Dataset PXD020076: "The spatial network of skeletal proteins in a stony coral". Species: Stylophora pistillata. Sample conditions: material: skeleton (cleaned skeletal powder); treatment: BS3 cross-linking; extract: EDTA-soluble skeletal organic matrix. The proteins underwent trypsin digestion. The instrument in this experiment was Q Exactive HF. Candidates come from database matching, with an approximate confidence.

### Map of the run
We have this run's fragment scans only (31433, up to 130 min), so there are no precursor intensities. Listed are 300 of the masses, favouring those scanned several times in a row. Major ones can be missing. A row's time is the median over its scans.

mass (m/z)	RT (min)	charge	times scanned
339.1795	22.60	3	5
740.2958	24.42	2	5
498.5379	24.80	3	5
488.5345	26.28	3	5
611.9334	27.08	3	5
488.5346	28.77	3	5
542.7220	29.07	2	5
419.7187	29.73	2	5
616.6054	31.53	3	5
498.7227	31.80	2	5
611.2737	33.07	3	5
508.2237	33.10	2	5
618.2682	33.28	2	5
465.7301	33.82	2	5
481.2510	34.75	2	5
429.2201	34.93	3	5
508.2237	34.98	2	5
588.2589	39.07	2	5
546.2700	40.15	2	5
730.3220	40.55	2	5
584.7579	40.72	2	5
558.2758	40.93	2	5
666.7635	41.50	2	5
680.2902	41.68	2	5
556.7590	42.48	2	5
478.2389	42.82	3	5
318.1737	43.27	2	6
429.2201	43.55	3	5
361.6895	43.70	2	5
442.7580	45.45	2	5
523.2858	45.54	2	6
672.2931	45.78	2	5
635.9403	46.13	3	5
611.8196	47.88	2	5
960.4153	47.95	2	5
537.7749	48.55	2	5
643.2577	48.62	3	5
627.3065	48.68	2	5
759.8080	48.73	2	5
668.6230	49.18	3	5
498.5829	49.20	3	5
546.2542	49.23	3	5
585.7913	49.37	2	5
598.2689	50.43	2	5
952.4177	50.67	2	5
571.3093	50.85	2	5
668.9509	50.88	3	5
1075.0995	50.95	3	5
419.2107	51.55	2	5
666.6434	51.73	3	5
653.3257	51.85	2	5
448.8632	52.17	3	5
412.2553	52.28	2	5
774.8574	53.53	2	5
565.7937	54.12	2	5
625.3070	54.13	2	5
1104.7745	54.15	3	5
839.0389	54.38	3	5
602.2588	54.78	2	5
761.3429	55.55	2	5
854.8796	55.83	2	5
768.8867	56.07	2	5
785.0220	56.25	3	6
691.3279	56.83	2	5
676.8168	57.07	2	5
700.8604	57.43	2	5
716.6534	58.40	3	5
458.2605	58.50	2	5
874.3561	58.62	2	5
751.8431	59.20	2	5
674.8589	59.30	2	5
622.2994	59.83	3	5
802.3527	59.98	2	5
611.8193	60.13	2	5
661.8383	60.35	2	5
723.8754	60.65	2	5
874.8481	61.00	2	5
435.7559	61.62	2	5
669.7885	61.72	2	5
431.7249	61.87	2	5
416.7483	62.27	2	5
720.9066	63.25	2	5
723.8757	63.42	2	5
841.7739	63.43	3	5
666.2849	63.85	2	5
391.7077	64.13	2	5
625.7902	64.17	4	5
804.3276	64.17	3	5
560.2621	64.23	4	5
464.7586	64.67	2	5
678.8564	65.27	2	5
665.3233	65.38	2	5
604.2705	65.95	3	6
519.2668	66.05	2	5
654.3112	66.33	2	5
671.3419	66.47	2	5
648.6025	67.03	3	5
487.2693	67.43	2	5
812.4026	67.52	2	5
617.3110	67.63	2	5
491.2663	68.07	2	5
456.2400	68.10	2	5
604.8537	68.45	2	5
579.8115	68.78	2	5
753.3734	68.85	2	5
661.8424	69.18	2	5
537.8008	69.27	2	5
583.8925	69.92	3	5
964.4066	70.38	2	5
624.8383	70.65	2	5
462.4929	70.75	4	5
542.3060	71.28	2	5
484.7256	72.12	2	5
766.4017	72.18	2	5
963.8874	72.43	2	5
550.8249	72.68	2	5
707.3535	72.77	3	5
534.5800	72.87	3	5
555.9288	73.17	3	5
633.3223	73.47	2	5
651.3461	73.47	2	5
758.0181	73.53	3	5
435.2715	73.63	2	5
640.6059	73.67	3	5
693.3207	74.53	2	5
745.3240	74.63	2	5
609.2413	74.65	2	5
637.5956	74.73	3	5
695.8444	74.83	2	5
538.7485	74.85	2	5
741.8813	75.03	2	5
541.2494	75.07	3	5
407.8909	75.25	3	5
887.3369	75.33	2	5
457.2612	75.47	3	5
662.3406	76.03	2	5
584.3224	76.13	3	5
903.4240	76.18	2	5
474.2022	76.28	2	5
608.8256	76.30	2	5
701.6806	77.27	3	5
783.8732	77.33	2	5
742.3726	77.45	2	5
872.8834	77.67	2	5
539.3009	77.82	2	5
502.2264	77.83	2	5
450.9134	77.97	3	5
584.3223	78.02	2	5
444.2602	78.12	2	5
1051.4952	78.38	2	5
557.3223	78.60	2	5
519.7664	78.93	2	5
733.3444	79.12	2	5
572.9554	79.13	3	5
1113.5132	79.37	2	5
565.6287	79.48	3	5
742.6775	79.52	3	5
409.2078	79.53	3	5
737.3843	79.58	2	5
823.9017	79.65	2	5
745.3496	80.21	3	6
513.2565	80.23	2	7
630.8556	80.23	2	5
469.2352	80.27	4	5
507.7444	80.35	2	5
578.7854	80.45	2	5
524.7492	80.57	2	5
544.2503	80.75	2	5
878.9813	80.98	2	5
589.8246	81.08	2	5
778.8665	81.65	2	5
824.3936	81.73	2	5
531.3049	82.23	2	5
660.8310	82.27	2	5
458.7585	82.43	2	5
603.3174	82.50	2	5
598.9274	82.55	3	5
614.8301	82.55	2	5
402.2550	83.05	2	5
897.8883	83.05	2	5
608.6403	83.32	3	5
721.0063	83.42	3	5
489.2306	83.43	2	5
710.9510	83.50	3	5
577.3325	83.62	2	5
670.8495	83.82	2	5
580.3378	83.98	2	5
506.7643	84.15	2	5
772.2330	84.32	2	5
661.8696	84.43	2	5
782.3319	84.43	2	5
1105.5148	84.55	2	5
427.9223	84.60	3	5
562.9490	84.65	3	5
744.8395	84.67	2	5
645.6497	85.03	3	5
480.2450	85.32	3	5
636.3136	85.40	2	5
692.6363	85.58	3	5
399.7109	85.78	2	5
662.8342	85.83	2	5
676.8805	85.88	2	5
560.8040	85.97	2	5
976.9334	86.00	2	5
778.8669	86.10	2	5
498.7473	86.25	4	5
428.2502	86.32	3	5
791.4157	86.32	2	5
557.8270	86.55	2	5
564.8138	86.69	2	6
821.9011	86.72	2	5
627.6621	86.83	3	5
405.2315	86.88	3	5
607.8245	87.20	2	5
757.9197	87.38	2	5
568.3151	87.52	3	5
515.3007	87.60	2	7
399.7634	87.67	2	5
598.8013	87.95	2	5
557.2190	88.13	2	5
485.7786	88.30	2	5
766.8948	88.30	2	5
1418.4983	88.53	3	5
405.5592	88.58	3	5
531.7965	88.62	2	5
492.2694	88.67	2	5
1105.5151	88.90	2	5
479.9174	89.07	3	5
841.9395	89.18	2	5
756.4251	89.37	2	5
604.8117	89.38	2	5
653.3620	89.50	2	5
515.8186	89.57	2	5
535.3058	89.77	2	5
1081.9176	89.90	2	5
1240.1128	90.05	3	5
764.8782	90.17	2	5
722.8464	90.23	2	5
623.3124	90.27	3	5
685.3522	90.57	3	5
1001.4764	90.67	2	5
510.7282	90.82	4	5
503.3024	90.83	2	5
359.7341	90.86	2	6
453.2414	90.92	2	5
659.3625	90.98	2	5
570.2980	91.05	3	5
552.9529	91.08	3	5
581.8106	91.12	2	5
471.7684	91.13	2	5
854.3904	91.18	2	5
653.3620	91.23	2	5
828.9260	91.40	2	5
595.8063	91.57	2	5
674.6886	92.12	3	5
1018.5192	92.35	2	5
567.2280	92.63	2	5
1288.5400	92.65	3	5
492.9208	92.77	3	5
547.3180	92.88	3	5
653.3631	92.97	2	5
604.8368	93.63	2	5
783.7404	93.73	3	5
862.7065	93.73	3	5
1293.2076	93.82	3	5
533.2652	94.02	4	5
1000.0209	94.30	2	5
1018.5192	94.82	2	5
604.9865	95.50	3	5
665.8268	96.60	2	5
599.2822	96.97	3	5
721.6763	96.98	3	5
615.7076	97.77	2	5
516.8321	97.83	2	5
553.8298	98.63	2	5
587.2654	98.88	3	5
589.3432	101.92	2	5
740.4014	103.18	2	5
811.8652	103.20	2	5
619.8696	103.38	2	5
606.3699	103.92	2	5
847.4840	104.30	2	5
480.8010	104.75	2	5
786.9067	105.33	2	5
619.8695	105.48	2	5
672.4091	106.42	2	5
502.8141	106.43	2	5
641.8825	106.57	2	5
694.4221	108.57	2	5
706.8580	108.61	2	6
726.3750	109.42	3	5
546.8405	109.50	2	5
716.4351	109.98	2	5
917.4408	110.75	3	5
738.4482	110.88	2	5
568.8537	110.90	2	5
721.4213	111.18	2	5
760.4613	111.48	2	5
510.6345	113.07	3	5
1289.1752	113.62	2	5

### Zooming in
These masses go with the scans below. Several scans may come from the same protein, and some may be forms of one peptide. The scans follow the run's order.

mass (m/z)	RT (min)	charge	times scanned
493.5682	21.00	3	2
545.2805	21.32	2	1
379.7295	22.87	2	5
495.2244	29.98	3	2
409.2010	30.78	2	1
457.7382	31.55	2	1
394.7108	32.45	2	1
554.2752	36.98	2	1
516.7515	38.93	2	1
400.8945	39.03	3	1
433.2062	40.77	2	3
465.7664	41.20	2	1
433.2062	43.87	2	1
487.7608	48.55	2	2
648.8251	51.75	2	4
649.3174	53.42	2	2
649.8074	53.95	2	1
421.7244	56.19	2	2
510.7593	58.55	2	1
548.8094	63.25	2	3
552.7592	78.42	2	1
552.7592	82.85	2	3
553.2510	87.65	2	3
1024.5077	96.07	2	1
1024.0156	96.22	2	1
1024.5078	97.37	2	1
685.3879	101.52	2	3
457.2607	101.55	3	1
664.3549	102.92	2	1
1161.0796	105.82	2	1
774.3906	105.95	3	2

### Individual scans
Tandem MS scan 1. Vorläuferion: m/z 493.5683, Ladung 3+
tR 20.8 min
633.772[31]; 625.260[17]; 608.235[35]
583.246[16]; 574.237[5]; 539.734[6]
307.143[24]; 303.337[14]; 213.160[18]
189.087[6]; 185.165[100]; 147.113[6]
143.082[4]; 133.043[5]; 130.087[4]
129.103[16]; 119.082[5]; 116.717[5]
Ions assigned: {"y1-18": 129.103, "y1-17": 130.087, "immonium C(cam)": 133.043, "y1": 147.113, "a2": 185.165, "internal TS": 189.087, "b2": 213.160, "y2": 307.143, "y9(2+)": 539.734, "y10(2+)": 583.246, "y5": 608.235, "y11-17(2+)": 625.260, "y11(2+)": 633.772}
Rank 1: LVTSNNNKN[+0.9840]GEC[+57.0215]K
Estimated probability: 90%
Other contenders: none

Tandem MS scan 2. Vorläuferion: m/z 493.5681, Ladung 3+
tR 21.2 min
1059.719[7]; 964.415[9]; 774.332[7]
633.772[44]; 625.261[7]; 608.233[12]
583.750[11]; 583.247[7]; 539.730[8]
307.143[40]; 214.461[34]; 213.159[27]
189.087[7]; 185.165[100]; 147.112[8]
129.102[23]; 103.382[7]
Same precursor as scan 1 and at about the same time. Shared peaks include that scan's b2, y1, y2, y5, y9(2+), y10(2+) and y11(2+).
Ions assigned: {"y1-18": 129.102, "y1": 147.112, "a2": 185.165, "internal TS": 189.087, "b2": 213.159, "y2": 307.143, "y9(2+)": 539.730, "y10(2+)": 583.247, "y5": 608.233, "y11-17(2+)": 625.261, "y11(2+)": 633.772, "y8": 964.415}
Rank 1: LVTSNNNKN[+0.9840]GEC[+57.0215]K
Estimated probability: 95%
Other contenders: none

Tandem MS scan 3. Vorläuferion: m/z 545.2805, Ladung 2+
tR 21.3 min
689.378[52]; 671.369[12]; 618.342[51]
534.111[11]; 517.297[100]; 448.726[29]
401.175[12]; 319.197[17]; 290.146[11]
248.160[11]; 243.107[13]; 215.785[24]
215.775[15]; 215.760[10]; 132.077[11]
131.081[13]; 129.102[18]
Ions assigned: {"y1-18": 129.102, "a2": 131.081, "internal NQ": 243.107, "y2": 248.160, "y3": 319.197, "b4": 401.175, "y5": 517.297, "y6": 618.342, "y7-18": 671.369, "y7": 689.378}
Rank 1: ASNQATPTATK
Estimated probability: 99%
Other contenders: none

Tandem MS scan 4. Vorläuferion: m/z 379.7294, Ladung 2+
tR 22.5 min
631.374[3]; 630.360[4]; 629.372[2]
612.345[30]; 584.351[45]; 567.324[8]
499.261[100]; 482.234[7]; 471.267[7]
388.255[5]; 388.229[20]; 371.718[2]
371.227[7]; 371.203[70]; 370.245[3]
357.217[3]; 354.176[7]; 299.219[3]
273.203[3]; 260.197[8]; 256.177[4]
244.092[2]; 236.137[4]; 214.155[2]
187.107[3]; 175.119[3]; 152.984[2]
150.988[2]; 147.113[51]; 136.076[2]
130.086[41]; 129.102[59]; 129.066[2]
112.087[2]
Ions assigned: {"immonium R-17": 112.087, "internal AG": 129.066, "y1-18": 129.102, "y1-17": 130.086, "y1": 147.113, "internal DAG": 244.092, "b2": 256.177, "y2": 260.197, "b3-17": 354.176, "y4-18": 370.245, "b3": 371.203, "y4-17": 371.227, "y4": 388.255, "a5": 471.267, "b5-17": 482.234, "b5": 499.261, "a6": 584.351, "b6": 612.345}
Rank 1: VRDAGIK
Estimated probability: 50%
Other contenders: anything else (50%)

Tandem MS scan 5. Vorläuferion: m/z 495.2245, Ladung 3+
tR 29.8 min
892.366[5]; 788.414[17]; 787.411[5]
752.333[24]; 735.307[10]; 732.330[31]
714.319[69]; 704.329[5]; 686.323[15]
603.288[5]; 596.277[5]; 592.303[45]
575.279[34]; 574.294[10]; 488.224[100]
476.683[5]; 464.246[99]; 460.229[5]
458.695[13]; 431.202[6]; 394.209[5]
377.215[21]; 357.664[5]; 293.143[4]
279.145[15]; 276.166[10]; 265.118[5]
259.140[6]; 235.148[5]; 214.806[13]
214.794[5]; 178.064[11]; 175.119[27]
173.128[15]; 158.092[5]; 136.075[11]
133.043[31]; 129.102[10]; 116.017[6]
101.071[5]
Ions assigned: {"immonium Q": 101.071, "immonium C(cam)": 133.043, "immonium Y": 136.075, "y1-17": 158.092, "y1": 175.119, "y2-17": 259.140, "a2": 265.118, "y2": 276.166, "b5-18(2+)": 293.143, "b6-18(2+)": 357.664, "y3": 377.215, "b3-18": 431.202, "y4": 464.246, "b4-18": 488.224, "y5-18": 574.294, "y5-17": 575.279, "y5": 592.303, "y10(2+)": 596.277, "b5": 603.288, "b6-18": 714.319, "b6": 732.330, "y6-17": 735.307, "y6": 752.333, "b7": 892.366}
Rank 1: EYRGPEC[+57.0215]QSTTR
Estimated probability: 99%
Other contenders: none

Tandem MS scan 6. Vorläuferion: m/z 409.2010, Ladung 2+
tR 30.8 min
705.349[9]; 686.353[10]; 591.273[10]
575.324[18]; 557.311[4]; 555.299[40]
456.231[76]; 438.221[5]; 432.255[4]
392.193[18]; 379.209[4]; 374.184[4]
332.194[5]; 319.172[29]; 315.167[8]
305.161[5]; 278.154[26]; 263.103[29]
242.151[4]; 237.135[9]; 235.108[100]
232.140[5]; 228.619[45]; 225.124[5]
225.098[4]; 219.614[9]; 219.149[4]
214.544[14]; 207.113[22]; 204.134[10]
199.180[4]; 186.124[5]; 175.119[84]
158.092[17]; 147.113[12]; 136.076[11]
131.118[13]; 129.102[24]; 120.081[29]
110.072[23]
Ions assigned: no ion series assigned
Rank 1: no reliable match

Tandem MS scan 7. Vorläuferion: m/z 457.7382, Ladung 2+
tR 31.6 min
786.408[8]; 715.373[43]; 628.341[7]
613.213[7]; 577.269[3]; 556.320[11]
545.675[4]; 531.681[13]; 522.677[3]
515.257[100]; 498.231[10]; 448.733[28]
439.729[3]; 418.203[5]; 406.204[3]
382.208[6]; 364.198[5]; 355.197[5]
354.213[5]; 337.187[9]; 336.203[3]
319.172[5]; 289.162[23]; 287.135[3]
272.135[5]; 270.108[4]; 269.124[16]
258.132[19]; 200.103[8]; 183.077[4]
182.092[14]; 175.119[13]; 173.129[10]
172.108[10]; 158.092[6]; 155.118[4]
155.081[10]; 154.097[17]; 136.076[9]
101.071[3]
Ions assigned: {"a1": 101.071, "y1-17": 158.092, "a2": 172.108, "y1": 175.119, "b2-18": 182.092, "b2-17": 183.077, "b2": 200.103, "y4(2+)": 258.132, "b3-18": 269.124, "b3-17": 270.108, "y2-17": 272.135, "b3": 287.135, "y2": 289.162, "b4-18": 382.208, "y3": 418.203, "p-18(2+)": 448.733, "y4-17": 498.231, "y4": 515.257, "y5": 628.341, "y6": 715.373, "y7": 786.408}
Rank 1: QASIPENR
Estimated probability: 99%
Other contenders: none

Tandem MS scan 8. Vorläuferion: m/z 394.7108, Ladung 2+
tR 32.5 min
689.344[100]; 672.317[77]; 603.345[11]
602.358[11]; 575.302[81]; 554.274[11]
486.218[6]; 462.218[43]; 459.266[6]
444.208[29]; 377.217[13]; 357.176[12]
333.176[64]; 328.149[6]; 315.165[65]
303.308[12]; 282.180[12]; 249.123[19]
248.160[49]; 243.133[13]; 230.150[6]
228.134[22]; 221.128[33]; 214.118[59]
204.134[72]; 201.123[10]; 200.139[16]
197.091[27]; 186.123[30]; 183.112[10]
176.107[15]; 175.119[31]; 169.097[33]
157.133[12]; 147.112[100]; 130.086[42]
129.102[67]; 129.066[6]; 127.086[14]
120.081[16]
Ions assigned: {"y1-18": 129.102, "y1-17": 130.086, "y1": 147.112, "a2": 186.123, "b2-17": 197.091, "internal NL-28": 200.139, "y2": 204.134, "b2": 214.118, "internal NL": 228.134, "internal LE": 243.133, "y3-18": 315.165, "y3": 333.176, "internal NLE": 357.176, "y4-18": 444.208, "y4": 462.218, "internal NLEE": 486.218, "y5": 575.302, "y6-17": 672.317, "y6": 689.344}
Rank 1: VNLEEGK
Estimated probability: 99%
Other contenders: none

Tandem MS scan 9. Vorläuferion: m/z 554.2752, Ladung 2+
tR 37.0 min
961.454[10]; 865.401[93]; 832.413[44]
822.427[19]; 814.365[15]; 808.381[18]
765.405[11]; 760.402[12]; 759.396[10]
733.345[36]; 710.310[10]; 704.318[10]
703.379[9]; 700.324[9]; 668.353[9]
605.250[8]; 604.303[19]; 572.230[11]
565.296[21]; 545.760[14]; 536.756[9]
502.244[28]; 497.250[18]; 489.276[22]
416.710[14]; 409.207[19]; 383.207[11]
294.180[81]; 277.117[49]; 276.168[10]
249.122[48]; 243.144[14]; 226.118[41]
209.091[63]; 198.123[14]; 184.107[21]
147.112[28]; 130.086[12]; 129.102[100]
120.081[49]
Ions assigned: {"immonium F": 120.081, "y1-18": 129.102, "y1-17": 130.086, "y1": 147.112, "b2-17": 226.118, "b2": 243.144, "y2-18": 276.168, "y2": 294.180, "y3": 409.207, "y10(2+)": 497.250, "p-17(2+)": 545.760, "y5": 565.296, "y7-18": 733.345, "y8": 808.381, "b9": 814.365, "y9": 865.401}
Rank 1: NKGGAN[+0.9840]GVDFK
Estimated probability: 95%
Other contenders: none

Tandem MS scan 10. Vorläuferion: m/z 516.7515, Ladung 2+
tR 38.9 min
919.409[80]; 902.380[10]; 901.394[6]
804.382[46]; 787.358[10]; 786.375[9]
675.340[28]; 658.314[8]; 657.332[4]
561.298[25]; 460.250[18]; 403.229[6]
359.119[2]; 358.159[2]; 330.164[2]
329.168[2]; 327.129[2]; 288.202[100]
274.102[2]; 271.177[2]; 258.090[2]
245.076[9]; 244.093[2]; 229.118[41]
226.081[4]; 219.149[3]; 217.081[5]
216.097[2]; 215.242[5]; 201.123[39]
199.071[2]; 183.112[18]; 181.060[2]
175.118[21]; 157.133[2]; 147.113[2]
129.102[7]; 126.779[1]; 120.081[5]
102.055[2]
Ions assigned: {"immonium E": 102.055, "y1": 175.118, "a2": 201.123, "internal NT": 216.097, "internal N[+0.9840]E-28": 217.081, "internal EN-18": 226.081, "b2": 229.118, "internal EN": 244.093, "internal N[+0.9840]E": 245.076, "y2-17": 271.177, "internal TGD": 274.102, "y2": 288.202, "y6-18(2+)": 329.168, "a3": 330.164, "b3": 358.159, "internal N[+0.9840]EN": 359.119, "y3": 403.229, "y4": 460.250, "y5": 561.298, "y6-18": 657.332, "y6-17": 658.314, "y6": 675.340, "y7-18": 786.375, "y7-17": 787.358, "y7": 804.382, "y8-18": 901.394, "y8-17": 902.380, "y8": 919.409}
Rank 1: IN[+0.9840]ENTGDLR
Estimated probability: 99%
Other contenders: none

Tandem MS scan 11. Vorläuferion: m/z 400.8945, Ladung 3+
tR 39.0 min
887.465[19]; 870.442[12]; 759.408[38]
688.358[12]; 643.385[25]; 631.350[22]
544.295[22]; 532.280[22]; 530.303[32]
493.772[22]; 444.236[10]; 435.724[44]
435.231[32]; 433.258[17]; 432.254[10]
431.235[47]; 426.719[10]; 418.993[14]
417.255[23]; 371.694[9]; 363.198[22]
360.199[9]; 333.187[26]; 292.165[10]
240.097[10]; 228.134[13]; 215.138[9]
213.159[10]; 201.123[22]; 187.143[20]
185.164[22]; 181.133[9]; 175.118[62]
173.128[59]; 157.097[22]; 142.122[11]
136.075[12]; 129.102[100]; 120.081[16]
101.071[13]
Ions assigned: {"immonium Q": 101.071, "y1": 175.118, "a2": 187.143, "b2": 215.138, "y9(3+)": 363.198, "y6-17(2+)": 371.694, "y3": 417.255, "y7-18(2+)": 435.231, "y7-17(2+)": 435.724, "y7(2+)": 444.236, "y8(2+)": 493.772, "y4": 532.280, "y9(2+)": 544.295, "y5": 631.350, "y6": 759.408, "y7-17": 870.442, "y7": 887.465}
Rank 1: ITVQQVDKNR
Estimated probability: 99%
Other contenders: none

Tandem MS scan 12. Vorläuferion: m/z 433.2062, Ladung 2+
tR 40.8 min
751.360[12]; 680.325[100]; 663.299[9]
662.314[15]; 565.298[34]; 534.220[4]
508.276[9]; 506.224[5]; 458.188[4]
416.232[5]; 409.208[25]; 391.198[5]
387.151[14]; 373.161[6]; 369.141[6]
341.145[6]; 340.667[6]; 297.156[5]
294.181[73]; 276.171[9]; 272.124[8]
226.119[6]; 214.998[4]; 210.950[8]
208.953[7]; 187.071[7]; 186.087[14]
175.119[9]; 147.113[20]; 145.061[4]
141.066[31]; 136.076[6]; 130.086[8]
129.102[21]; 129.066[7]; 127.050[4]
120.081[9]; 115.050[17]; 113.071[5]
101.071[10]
Compared with scan 9, this peptide measures about 242.14 Da lighter. Shared peaks include that scan's y1, y2, y3 and y5.
Ions assigned: {"internal GA-28": 101.071, "b2": 115.050, "immonium F": 120.081, "internal GA": 129.066, "y1-18": 129.102, "y1-17": 130.086, "y1": 147.113, "b3": 186.087, "internal AN[+0.9840]": 187.071, "internal N[+0.9840]GV": 272.124, "y2-18": 276.171, "y2": 294.181, "y6(2+)": 340.667, "internal N[+0.9840]GVD": 387.151, "y3-18": 391.198, "y3": 409.208, "y4": 508.276, "y5": 565.298, "y6-18": 662.314, "y6-17": 663.299, "y6": 680.325, "y7": 751.360}
Rank 1: GGAN[+0.9840]GVDFK
Estimated probability: 99%
Other contenders: none

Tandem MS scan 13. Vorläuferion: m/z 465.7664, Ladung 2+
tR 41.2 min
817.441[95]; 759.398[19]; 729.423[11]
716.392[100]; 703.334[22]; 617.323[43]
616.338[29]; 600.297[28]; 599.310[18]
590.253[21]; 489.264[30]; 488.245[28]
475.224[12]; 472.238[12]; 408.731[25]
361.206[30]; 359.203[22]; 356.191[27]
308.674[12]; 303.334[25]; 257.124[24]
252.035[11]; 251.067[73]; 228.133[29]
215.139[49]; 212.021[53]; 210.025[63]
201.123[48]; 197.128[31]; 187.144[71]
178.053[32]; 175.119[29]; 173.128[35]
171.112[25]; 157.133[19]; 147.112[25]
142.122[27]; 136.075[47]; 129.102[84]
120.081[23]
Relative to scan 11, this peptide measures about 270.14 Da lighter. Shared peaks include scan 11's b2. Moved by the same mass: that scan's y3 to 147.112 (y1 here), y5 to 361.206 (y3 here), y6 to 489.264 (y4 here), y7 to 617.323 (y5 here).
Ions assigned: {"y1-18": 129.102, "y1": 147.112, "a2": 187.144, "b2-18": 197.128, "b2": 215.139, "internal VQQ": 356.191, "y3": 361.206, "y4-17": 472.238, "y4": 489.264, "y5-18": 599.310, "y5-17": 600.297, "y5": 617.323, "y6": 716.392, "y7": 817.441}
Rank 1: ITVQQVDK
Estimated probability: 99%
Other contenders: none

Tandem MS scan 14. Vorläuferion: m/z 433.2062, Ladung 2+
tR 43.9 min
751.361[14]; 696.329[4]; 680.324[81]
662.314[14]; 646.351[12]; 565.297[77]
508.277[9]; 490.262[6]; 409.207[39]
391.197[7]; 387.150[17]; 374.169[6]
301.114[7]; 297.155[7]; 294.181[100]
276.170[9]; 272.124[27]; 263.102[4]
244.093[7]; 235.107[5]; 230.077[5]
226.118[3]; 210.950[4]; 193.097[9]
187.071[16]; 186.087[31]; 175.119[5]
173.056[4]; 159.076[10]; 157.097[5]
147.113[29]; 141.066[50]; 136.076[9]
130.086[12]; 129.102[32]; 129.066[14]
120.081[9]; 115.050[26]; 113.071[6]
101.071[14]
Same precursor as scan 12, but 3 min later. The peaks in common include scan 12's b3, y1, y2, y3, y4, y5, y6 and y7.
Ions assigned: {"internal GA-28": 101.071, "b2": 115.050, "immonium F": 120.081, "internal GA": 129.066, "y1-18": 129.102, "y1-17": 130.086, "y1": 147.113, "internal GV": 157.097, "internal AN[+0.9840]-28": 159.076, "internal N[+0.9840]G": 173.056, "b3": 186.087, "internal AN[+0.9840]": 187.071, "internal DF-28": 235.107, "internal GAN[+0.9840]": 244.093, "internal DF": 263.102, "internal N[+0.9840]GV": 272.124, "y2-18": 276.170, "y2": 294.181, "b4": 301.114, "internal N[+0.9840]GVD": 387.150, "y3-18": 391.197, "y3": 409.207, "y4-18": 490.262, "y4": 508.277, "y5": 565.297, "y6-18": 662.314, "y6": 680.324, "y7": 751.361}
Rank 1: GGAN[+0.9840]GVDFK
Estimated probability: 99%
Other contenders: none

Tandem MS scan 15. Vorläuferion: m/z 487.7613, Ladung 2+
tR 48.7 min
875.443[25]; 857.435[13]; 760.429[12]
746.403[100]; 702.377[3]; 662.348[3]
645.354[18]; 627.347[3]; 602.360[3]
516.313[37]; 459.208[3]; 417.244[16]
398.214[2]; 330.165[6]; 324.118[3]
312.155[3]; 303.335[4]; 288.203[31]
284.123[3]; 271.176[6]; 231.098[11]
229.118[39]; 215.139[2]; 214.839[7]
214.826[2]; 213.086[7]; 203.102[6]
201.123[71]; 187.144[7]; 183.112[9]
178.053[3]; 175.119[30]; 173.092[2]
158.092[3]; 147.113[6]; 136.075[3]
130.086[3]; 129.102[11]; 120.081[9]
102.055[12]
Ions assigned: {"immonium E": 102.055, "y1-17": 158.092, "y1": 175.119, "a2": 201.123, "internal ET-28": 203.102, "internal ET-18": 213.086, "b2": 229.118, "internal ET": 231.098, "y2-17": 271.176, "y2": 288.203, "b3-18": 312.155, "b3": 330.165, "y3": 417.244, "b4": 459.208, "y4": 516.313, "y5-18": 627.347, "y5": 645.354, "y6": 746.403, "y7-18": 857.435, "y7": 875.443}
Rank 1: VETEVEIR
Estimated probability: 99%
Other contenders: none

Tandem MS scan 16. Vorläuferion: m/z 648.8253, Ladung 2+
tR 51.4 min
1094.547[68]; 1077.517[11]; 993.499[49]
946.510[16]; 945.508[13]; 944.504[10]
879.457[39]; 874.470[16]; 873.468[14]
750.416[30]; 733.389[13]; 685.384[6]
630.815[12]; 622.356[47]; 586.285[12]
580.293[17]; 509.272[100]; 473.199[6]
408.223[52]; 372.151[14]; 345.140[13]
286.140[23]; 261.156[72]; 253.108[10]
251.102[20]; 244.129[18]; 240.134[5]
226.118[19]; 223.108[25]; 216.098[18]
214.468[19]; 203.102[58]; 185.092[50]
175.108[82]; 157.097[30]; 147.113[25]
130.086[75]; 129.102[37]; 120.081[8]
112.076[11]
Ions assigned: {"immonium F": 120.081, "y1-18": 129.102, "y1-17": 130.086, "y1": 147.113, "a2": 175.108, "b2-18": 185.092, "b2": 203.102, "internal TN": 216.098, "y2-17": 244.129, "y2": 261.156, "b3-18": 286.140, "internal TNE": 345.140, "internal NEQ": 372.151, "y3": 408.223, "internal TNEQ": 473.199, "y4": 509.272, "y5": 622.356, "y6-17": 733.389, "y6": 750.416, "y7": 879.457, "y8": 993.499, "y9-17": 1077.517, "y9": 1094.547}
Rank 1: TTTNEQITFNK
Estimated probability: 99%
Other contenders: none

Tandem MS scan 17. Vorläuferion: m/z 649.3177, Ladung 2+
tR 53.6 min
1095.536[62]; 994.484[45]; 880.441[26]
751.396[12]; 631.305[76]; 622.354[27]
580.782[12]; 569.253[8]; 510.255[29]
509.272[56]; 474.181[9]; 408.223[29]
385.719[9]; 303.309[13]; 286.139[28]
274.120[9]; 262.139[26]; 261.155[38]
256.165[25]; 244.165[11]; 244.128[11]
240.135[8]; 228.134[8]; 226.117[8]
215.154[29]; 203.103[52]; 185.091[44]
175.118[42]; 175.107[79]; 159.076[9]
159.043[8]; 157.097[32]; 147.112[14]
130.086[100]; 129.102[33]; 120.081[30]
Relative to scan 16, this peptide measures about 0.98 Da heavier. Recurring here: that scan's b2, y1, y2, y3, y4 and y5. Shifted by that mass: that scan's y6 to 751.396, y7 to 880.441, y8 to 994.484, y9 to 1095.536.
Ions assigned: {"immonium F": 120.081, "y1-18": 129.102, "y1-17": 130.086, "y1": 147.112, "a2": 175.107, "b2-18": 185.091, "b2": 203.103, "y2-17": 244.128, "y2": 261.155, "b3-18": 286.139, "y3": 408.223, "internal TNEQ[+0.9840]": 474.181, "y4": 509.272, "y5": 622.354, "y6": 751.396, "y7": 880.441, "y8": 994.484, "y9": 1095.536}
Rank 1: TTTNEQ[+0.9840]ITFNK
Estimated probability: 98%
Other contenders: none

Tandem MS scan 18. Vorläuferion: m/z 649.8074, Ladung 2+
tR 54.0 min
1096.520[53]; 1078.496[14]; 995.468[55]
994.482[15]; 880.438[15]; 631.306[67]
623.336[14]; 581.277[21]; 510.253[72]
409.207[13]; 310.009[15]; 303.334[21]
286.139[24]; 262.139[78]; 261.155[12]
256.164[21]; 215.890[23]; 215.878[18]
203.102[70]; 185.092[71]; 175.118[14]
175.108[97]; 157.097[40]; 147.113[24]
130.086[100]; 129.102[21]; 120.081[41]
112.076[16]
Compared with scan 17, this peptide measures about 0.98 Da heavier. Recurring here: that scan's b2, y1 and y7. Moved by the same mass: that scan's y2 to 262.139, y3 to 409.207, y4 to 510.253, y5 to 623.336, y8 to 995.468.
Ions assigned: {"immonium F": 120.081, "y1-18": 129.102, "y1-17": 130.086, "y1": 147.113, "a2": 175.108, "b2-18": 185.092, "b2": 203.102, "y2": 262.139, "b3-18": 286.139, "y3": 409.207, "y4": 510.253, "y5": 623.336, "y7": 880.438, "y8": 995.468, "y9-18": 1078.496, "y9": 1096.520}
Rank 1: TTTN[+0.9840]EQITFN[+0.9840]K
Estimated probability: 98%
Other contenders: none

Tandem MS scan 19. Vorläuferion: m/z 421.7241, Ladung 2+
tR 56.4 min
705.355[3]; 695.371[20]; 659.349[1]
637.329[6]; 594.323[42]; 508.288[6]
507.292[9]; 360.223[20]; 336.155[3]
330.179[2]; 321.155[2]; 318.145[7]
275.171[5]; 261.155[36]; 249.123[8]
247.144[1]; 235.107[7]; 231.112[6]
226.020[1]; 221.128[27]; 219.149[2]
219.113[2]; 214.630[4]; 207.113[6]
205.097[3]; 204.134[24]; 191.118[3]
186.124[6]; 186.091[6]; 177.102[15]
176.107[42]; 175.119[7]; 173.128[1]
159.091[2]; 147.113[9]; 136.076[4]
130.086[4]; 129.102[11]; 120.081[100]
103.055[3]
Ions assigned: {"immonium F": 120.081, "y1-18": 129.102, "y1-17": 130.086, "y1": 147.113, "y2-18": 186.124, "y2": 204.134, "internal SF-28": 207.113, "internal FV-28": 219.149, "a2": 221.128, "b2-18": 231.112, "internal SF": 235.107, "internal FV": 247.144, "b2": 249.123, "y3": 261.155, "b3-18": 318.145, "b3": 336.155, "y4": 360.223, "y5": 507.292, "y6": 594.323, "y7": 695.371}
Rank 1: FTSFVGGK
Estimated probability: 99%
Other contenders: none

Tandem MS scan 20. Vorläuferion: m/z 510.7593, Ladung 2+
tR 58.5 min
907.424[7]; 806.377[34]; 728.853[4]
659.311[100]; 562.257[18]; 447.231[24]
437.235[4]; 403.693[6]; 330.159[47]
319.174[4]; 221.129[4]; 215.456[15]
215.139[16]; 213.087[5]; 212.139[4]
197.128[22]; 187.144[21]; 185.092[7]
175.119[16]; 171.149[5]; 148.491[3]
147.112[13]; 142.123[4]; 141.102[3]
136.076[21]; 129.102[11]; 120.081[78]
Ions assigned: no ion series assigned
Rank 1: no peptide assigned

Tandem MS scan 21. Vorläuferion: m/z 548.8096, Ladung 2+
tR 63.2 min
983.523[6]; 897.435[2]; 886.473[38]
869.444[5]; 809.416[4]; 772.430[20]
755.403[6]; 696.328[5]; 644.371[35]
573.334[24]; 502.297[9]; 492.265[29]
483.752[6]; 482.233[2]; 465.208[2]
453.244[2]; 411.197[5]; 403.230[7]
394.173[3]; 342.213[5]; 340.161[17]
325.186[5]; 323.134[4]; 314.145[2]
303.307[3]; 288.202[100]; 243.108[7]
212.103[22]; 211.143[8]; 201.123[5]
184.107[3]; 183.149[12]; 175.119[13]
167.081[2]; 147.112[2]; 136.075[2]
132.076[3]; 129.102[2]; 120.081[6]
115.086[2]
Ions assigned: {"y1": 175.119, "a2": 183.149, "internal PN-28": 184.107, "b2": 211.143, "internal PN": 212.103, "internal NQ": 243.108, "y2": 288.202, "internal NQA": 314.145, "b3": 325.186, "internal PNQ": 340.161, "y3": 403.230, "internal PNQA": 411.197, "b4": 453.244, "internal PNQAA": 482.233, "y9-17(2+)": 483.752, "y9(2+)": 492.265, "y4": 502.297, "y5": 573.334, "y6": 644.371, "y7-17": 755.403, "y7": 772.430, "b8": 809.416, "y8-17": 869.444, "y8": 886.473, "y9": 983.523}
Rank 1: LPNQAAVDLR
Estimated probability: 99%
Other contenders: none

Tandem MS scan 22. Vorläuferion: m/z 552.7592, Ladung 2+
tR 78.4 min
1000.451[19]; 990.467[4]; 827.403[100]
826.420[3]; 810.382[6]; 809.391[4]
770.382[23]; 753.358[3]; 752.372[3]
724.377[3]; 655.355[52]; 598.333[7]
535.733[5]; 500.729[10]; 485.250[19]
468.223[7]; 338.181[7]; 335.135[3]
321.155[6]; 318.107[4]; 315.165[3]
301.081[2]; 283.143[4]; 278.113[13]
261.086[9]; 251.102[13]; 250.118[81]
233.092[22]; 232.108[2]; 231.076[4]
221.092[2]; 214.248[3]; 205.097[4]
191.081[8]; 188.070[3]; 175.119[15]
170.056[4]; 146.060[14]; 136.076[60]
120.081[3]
Ions assigned: {"immonium F": 120.081, "immonium Y": 136.076, "y1": 175.119, "internal YG": 221.092, "a2": 250.118, "b2-17": 261.086, "b2": 278.113, "b3-17": 318.107, "y2-17": 321.155, "b3": 335.135, "y2": 338.181, "y3-17": 468.223, "y3": 485.250, "y4": 598.333, "y5": 655.355, "y6-17": 753.358, "y6": 770.382, "y7-17": 810.382, "y7": 827.403, "y8": 990.467}
Rank 1: NYGN[+0.9840]GIFYR
Estimated probability: 99%
Other contenders: none

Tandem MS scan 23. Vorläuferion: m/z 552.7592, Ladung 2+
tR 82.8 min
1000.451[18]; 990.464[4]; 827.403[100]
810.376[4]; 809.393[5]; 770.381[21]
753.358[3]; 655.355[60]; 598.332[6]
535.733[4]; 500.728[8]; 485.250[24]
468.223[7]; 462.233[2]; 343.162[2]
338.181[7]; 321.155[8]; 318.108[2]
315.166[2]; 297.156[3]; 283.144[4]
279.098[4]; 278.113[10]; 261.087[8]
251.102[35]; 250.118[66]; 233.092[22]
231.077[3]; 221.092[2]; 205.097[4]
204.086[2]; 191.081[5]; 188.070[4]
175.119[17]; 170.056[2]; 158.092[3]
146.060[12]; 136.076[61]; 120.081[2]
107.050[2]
Same precursor as scan 22, but 4 min later. Recurring here: that scan's y1, y2, y3, y4, y5, y6, y7 and y8.
Ions assigned: {"immonium F": 120.081, "immonium Y": 136.076, "y1-17": 158.092, "y1": 175.119, "internal YG": 221.092, "a2": 250.118, "b2-17": 261.087, "b2": 278.113, "b3-17": 318.108, "y2-17": 321.155, "y2": 338.181, "internal GN[+0.9840]GI": 343.162, "y3-17": 468.223, "y3": 485.250, "y4": 598.332, "y5": 655.355, "y6-17": 753.358, "y6": 770.381, "y7-17": 810.376, "y7": 827.403, "y8": 990.464}
Rank 1: NYGN[+0.9840]GIFYR
Estimated probability: 99%
Other contenders: none

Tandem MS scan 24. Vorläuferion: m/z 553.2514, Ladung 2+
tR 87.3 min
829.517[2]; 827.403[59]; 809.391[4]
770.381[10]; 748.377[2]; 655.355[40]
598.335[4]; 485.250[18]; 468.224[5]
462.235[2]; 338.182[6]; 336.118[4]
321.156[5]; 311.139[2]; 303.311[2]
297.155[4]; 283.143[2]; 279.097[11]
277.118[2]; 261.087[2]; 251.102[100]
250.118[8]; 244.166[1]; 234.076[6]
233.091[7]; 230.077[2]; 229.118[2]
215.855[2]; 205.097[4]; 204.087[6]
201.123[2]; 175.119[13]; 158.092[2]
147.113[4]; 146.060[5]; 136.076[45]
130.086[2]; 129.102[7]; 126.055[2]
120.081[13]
Compared with scan 22, the neutral mass is about 0.98 Da heavier. Shared peaks include scan 22's y1, y2, y3, y4, y5, y6 and y7. Shifted by that mass: scan 22's b2 to 279.097, b3 to 336.118.
Ions assigned: {"immonium F": 120.081, "immonium Y": 136.076, "y1-17": 158.092, "y1": 175.119, "internal GN[+0.9840]G": 230.077, "a2": 251.102, "b2-18": 261.087, "b2": 279.097, "internal FY-28": 283.143, "internal FY": 311.139, "y2-17": 321.156, "b3": 336.118, "y2": 338.182, "y3-17": 468.224, "y3": 485.250, "y4": 598.335, "y5": 655.355, "y6": 770.381, "y7": 827.403}
Rank 1: N[+0.9840]YGN[+0.9840]GIFYR
Estimated probability: 98%
Other contenders: none

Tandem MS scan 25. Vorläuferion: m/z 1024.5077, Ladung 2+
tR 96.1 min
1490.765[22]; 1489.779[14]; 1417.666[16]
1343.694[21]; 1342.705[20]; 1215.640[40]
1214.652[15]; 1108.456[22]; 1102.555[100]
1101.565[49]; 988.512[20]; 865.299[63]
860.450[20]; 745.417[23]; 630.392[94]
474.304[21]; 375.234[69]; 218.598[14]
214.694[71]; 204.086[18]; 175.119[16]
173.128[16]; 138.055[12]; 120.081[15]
Ions assigned: {"immonium F": 120.081, "a2": 173.128, "y1": 175.119, "y3": 375.234, "y4": 474.304, "y6": 630.392, "y7": 745.417, "y8": 860.450, "y9": 988.512, "y10": 1102.555, "y11": 1215.640, "y12": 1343.694, "y13": 1490.765}
Rank 1: LSGDNAFQINQN[+0.9840]N[+0.9840]GVVSLR
Estimated probability: 98%
Other contenders: none

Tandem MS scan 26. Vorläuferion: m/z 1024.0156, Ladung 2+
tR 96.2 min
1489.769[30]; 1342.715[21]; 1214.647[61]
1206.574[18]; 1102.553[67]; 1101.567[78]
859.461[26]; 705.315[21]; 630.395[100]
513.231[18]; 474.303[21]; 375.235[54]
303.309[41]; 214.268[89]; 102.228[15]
Compared with scan 25, this peptide measures about 0.98 Da lighter. The peaks in common include that scan's y3, y4 and y6. Shifted by that mass: that scan's y8 to 859.461, y10 to 1101.567, y11 to 1214.647, y12 to 1342.715, y13 to 1489.769.
Ions assigned: {"y3": 375.235, "y4": 474.303, "y6": 630.395, "b7": 705.315, "y8": 859.461, "y10": 1101.567, "y11": 1214.647, "y12": 1342.715, "y13": 1489.769}
Rank 1: LSGDNAFQINQNN[+0.9840]GVVSLR
Estimated probability: 90%
Other contenders: none

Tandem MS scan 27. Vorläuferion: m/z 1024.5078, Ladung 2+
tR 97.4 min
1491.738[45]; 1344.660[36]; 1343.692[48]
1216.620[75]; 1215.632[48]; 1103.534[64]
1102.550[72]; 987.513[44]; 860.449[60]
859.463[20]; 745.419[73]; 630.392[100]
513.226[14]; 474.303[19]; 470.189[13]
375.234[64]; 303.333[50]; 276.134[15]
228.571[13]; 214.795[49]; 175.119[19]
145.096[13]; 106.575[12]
Same precursor as scan 25. A modification may sit on another residue here, which would move the fragments between the two sites. Shared peaks include that scan's y1, y3, y4, y6, y7, y10, y11 and y12.
Ions assigned: {"y1": 175.119, "internal FQ": 276.134, "y3": 375.234, "b5-17": 470.189, "y4": 474.303, "y6": 630.392, "y7": 745.419, "y8": 859.463, "y9": 987.513, "y10": 1102.550, "y11": 1215.632, "y12": 1343.692}
Rank 1: LSGDNAFQIN[+0.9840]QNN[+0.9840]GVVSLR
Estimated probability: 85%
Other contenders: LSGDNAFQINQN[+0.9840]N[+0.9840]GVVSLR (10%)
The doubt is over which residue is modified.

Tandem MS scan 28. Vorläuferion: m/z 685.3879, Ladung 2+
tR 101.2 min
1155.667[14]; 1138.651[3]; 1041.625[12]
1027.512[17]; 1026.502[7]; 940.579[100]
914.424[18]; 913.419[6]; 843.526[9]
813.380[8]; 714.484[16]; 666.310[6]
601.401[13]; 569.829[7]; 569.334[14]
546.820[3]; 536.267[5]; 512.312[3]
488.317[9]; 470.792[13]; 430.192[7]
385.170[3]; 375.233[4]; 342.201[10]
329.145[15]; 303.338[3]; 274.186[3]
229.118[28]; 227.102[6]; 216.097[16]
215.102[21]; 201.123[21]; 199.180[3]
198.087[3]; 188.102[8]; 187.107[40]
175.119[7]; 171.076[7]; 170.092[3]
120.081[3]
Ions assigned: {"y1": 175.119, "a2": 187.107, "internal NT-28": 188.102, "internal NT-18": 198.087, "internal TV": 201.123, "b2": 215.102, "internal NT": 216.097, "internal PE": 227.102, "y2": 274.186, "b3": 329.145, "y3": 375.233, "b4": 430.192, "y8(2+)": 470.792, "y4": 488.317, "y9-18(2+)": 512.312, "y10-18(2+)": 569.334, "y10-17(2+)": 569.829, "y5": 601.401, "y6": 714.484, "y7": 843.526, "y8": 940.579, "y9": 1041.625, "y10-17": 1138.651, "y10": 1155.667}
Rank 1: DVNTPEIILTVR
Estimated probability: 99%
Other contenders: none

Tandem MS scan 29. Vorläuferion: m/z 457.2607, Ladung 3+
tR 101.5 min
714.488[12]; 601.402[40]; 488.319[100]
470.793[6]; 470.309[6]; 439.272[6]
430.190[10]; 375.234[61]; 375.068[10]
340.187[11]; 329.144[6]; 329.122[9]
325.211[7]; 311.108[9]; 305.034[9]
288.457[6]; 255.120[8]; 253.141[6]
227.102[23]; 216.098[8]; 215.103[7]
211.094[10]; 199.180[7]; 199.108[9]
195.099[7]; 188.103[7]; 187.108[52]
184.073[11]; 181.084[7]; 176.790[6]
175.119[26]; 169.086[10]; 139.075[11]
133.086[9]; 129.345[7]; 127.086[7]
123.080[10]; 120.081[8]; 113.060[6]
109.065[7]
Same neutral mass as scan 28, at another charge and at about the same time. Shared peaks include that scan's b3, b4, y1, y3, y4, y5, y6 and y8(2+).
Ions assigned: {"y1": 175.119, "a2": 187.108, "internal NT-28": 188.103, "internal TP": 199.108, "b2": 215.103, "internal NT": 216.098, "internal PE": 227.102, "b3": 329.144, "internal PEI": 340.187, "y3": 375.234, "b4": 430.190, "y4-18": 470.309, "y8(2+)": 470.793, "y4": 488.319, "y5": 601.402, "y6": 714.488}
Rank 1: DVNTPEIILTVR
Estimated probability: 99%
Other contenders: none

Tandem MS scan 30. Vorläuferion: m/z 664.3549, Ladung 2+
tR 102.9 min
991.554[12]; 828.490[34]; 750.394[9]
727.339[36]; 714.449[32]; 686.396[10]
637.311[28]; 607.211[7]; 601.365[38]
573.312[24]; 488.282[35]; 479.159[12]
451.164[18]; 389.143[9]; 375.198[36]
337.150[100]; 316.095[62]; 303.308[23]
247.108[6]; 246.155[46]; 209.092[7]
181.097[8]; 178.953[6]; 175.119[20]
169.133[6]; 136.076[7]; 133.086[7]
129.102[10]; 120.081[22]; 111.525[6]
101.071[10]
Ions assigned: {"immonium Q": 101.071, "immonium Y": 136.076, "y1": 175.119, "a2": 181.097, "b2": 209.092, "y2": 246.155, "b3": 337.150, "y3": 375.198, "y4": 488.282, "y5": 601.365, "y6": 714.449, "b6": 727.339, "y7": 828.490, "y8": 991.554}
Rank 1: [-17.0265]-QPQYNLLIEAR
Estimated probability: 99%
Other contenders: none

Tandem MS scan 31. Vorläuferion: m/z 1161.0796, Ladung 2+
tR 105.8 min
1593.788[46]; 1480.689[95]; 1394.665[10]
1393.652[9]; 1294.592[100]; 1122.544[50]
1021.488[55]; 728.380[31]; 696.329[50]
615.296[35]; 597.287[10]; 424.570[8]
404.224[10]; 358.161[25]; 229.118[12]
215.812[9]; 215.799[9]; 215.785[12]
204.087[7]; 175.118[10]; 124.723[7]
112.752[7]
Ions assigned: {"y1": 175.118, "b2": 229.118, "b3": 358.161, "y3": 404.224, "b6-18": 597.287, "b6": 615.296, "y5": 696.329, "b7": 728.380, "y8": 1021.488, "y9": 1122.544, "y11": 1294.592, "y12": 1393.652, "y12 13C": 1394.665, "y13": 1480.689, "y14": 1593.788}
Rank 1: IDEVTGLISVGDTPLDYETQR
Estimated probability: 99%
Other contenders: none

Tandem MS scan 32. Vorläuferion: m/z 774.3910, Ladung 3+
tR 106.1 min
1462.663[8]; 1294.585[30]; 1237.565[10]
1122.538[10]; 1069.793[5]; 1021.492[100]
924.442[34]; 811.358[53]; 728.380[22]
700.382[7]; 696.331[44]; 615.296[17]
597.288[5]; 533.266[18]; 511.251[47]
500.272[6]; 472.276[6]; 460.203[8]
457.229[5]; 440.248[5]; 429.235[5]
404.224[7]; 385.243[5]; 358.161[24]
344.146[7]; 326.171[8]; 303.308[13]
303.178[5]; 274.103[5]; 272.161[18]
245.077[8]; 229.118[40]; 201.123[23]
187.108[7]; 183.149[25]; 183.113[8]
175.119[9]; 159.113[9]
The same neutral mass as scan 31, at another charge and at about the same time. Shared peaks include scan 31's b6, b7, y1, y3, y5, y8, y9 and y11.
Ions assigned: {"internal SV-28": 159.113, "y1": 175.119, "internal SV": 187.108, "a2": 201.123, "b2": 229.118, "internal DE": 245.077, "internal TGL": 272.161, "internal GDT": 274.103, "y2": 303.178, "internal PLD": 326.171, "internal DEV": 344.146, "b3": 358.161, "internal TGLI": 385.243, "y3": 404.224, "a4": 429.235, "b4": 457.229, "y8(2+)": 511.251, "y4": 533.266, "b6-18": 597.288, "b6": 615.296, "y5": 696.331, "a7": 700.382, "b7": 728.380, "y6": 811.358, "y7": 924.442, "y8": 1021.492, "y9": 1122.538, "y10": 1237.565, "y11": 1294.585, "y13-18": 1462.663}
Rank 1: IDEVTGLISVGDTPLDYETQR
Estimated probability: 99%
Other contenders: none

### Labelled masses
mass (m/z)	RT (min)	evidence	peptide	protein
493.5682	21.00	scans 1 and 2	LVTSNNNKN[+0.9840]GEC[+57.0215]K	FAT4
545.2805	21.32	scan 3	ASNQATPTATK	a variant or close relative of FAT4
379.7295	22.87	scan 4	VRDAGIK (only a guess)	-
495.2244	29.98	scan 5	EYRGPEC[+57.0215]QSTTR	a variant or close relative of FAT4
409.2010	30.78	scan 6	unlabelled	-
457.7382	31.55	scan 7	QASIPENR	FAT4
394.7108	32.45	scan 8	VNLEEGK	FAT4
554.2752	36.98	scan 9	NKGGAN[+0.9840]GVDFK	Uncharacterized protein (A0A2B4RL15)
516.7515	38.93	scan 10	IN[+0.9840]ENTGDLR	FAT4
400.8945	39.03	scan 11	ITVQQVDKNR	FAT4
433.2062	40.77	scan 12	GGAN[+0.9840]GVDFK	Uncharacterized protein (A0A2B4RL15)
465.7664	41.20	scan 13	ITVQQVDK	FAT4
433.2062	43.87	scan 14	GGAN[+0.9840]GVDFK	Uncharacterized protein (A0A2B4RL15)
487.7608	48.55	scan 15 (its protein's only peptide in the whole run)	VETEVEIR	Tspan11 (rests on one peptide)
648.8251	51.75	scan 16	TTTNEQITFNK	Uncharacterized protein (A0A2B4RJP6)
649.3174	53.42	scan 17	TTTNEQ[+0.9840]ITFNK	Uncharacterized protein (A0A2B4RJP6)
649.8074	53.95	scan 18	TTTN[+0.9840]EQITFN[+0.9840]K	Uncharacterized protein (A0A2B4RJP6)
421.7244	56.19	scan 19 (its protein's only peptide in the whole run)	FTSFVGGK	Notch2 (rests on one peptide)
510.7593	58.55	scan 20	unlabelled	-
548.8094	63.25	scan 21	LPNQAAVDLR	a variant or close relative of FAT4
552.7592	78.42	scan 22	NYGN[+0.9840]GIFYR	Uncharacterized protein (A0A2B4RL15)
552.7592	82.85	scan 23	NYGN[+0.9840]GIFYR	Uncharacterized protein (A0A2B4RL15)
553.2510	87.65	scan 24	N[+0.9840]YGN[+0.9840]GIFYR	Uncharacterized protein (A0A2B4RL15)
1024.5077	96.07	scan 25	LSGDNAFQINQN[+0.9840]N[+0.9840]GVVSLR	FAT4
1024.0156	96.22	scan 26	LSGDNAFQINQNN[+0.9840]GVVSLR	FAT4
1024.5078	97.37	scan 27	LSGDNAFQIN[+0.9840]QNN[+0.9840]GVVSLR (site uncertain)	FAT4
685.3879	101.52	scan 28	DVNTPEIILTVR	FAT4
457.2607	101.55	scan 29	DVNTPEIILTVR	FAT4
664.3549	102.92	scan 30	[-17.0265]-QPQYNLLIEAR	FAT4
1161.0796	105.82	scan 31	IDEVTGLISVGDTPLDYETQR	a variant or close relative of FAT4
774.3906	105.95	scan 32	IDEVTGLISVGDTPLDYETQR	a variant or close relative of FAT4

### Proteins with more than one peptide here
- Scans 1, 2, 3, 5, 7, 8, 10, 11, 13, 21, 25, 26, 27, 28, 29, 30, 31 and 32: 13 peptides of Protocadherin Fat 4 (FAT4, A0A2B4T2G2) or of its close relatives.
- Scans 9, 12, 14, 22, 23 and 24: 3 peptides of Uncharacterized protein (AWC38_SpisGene18490, A0A2B4RL15). These scans cover residues 784-803 of its 871 residues.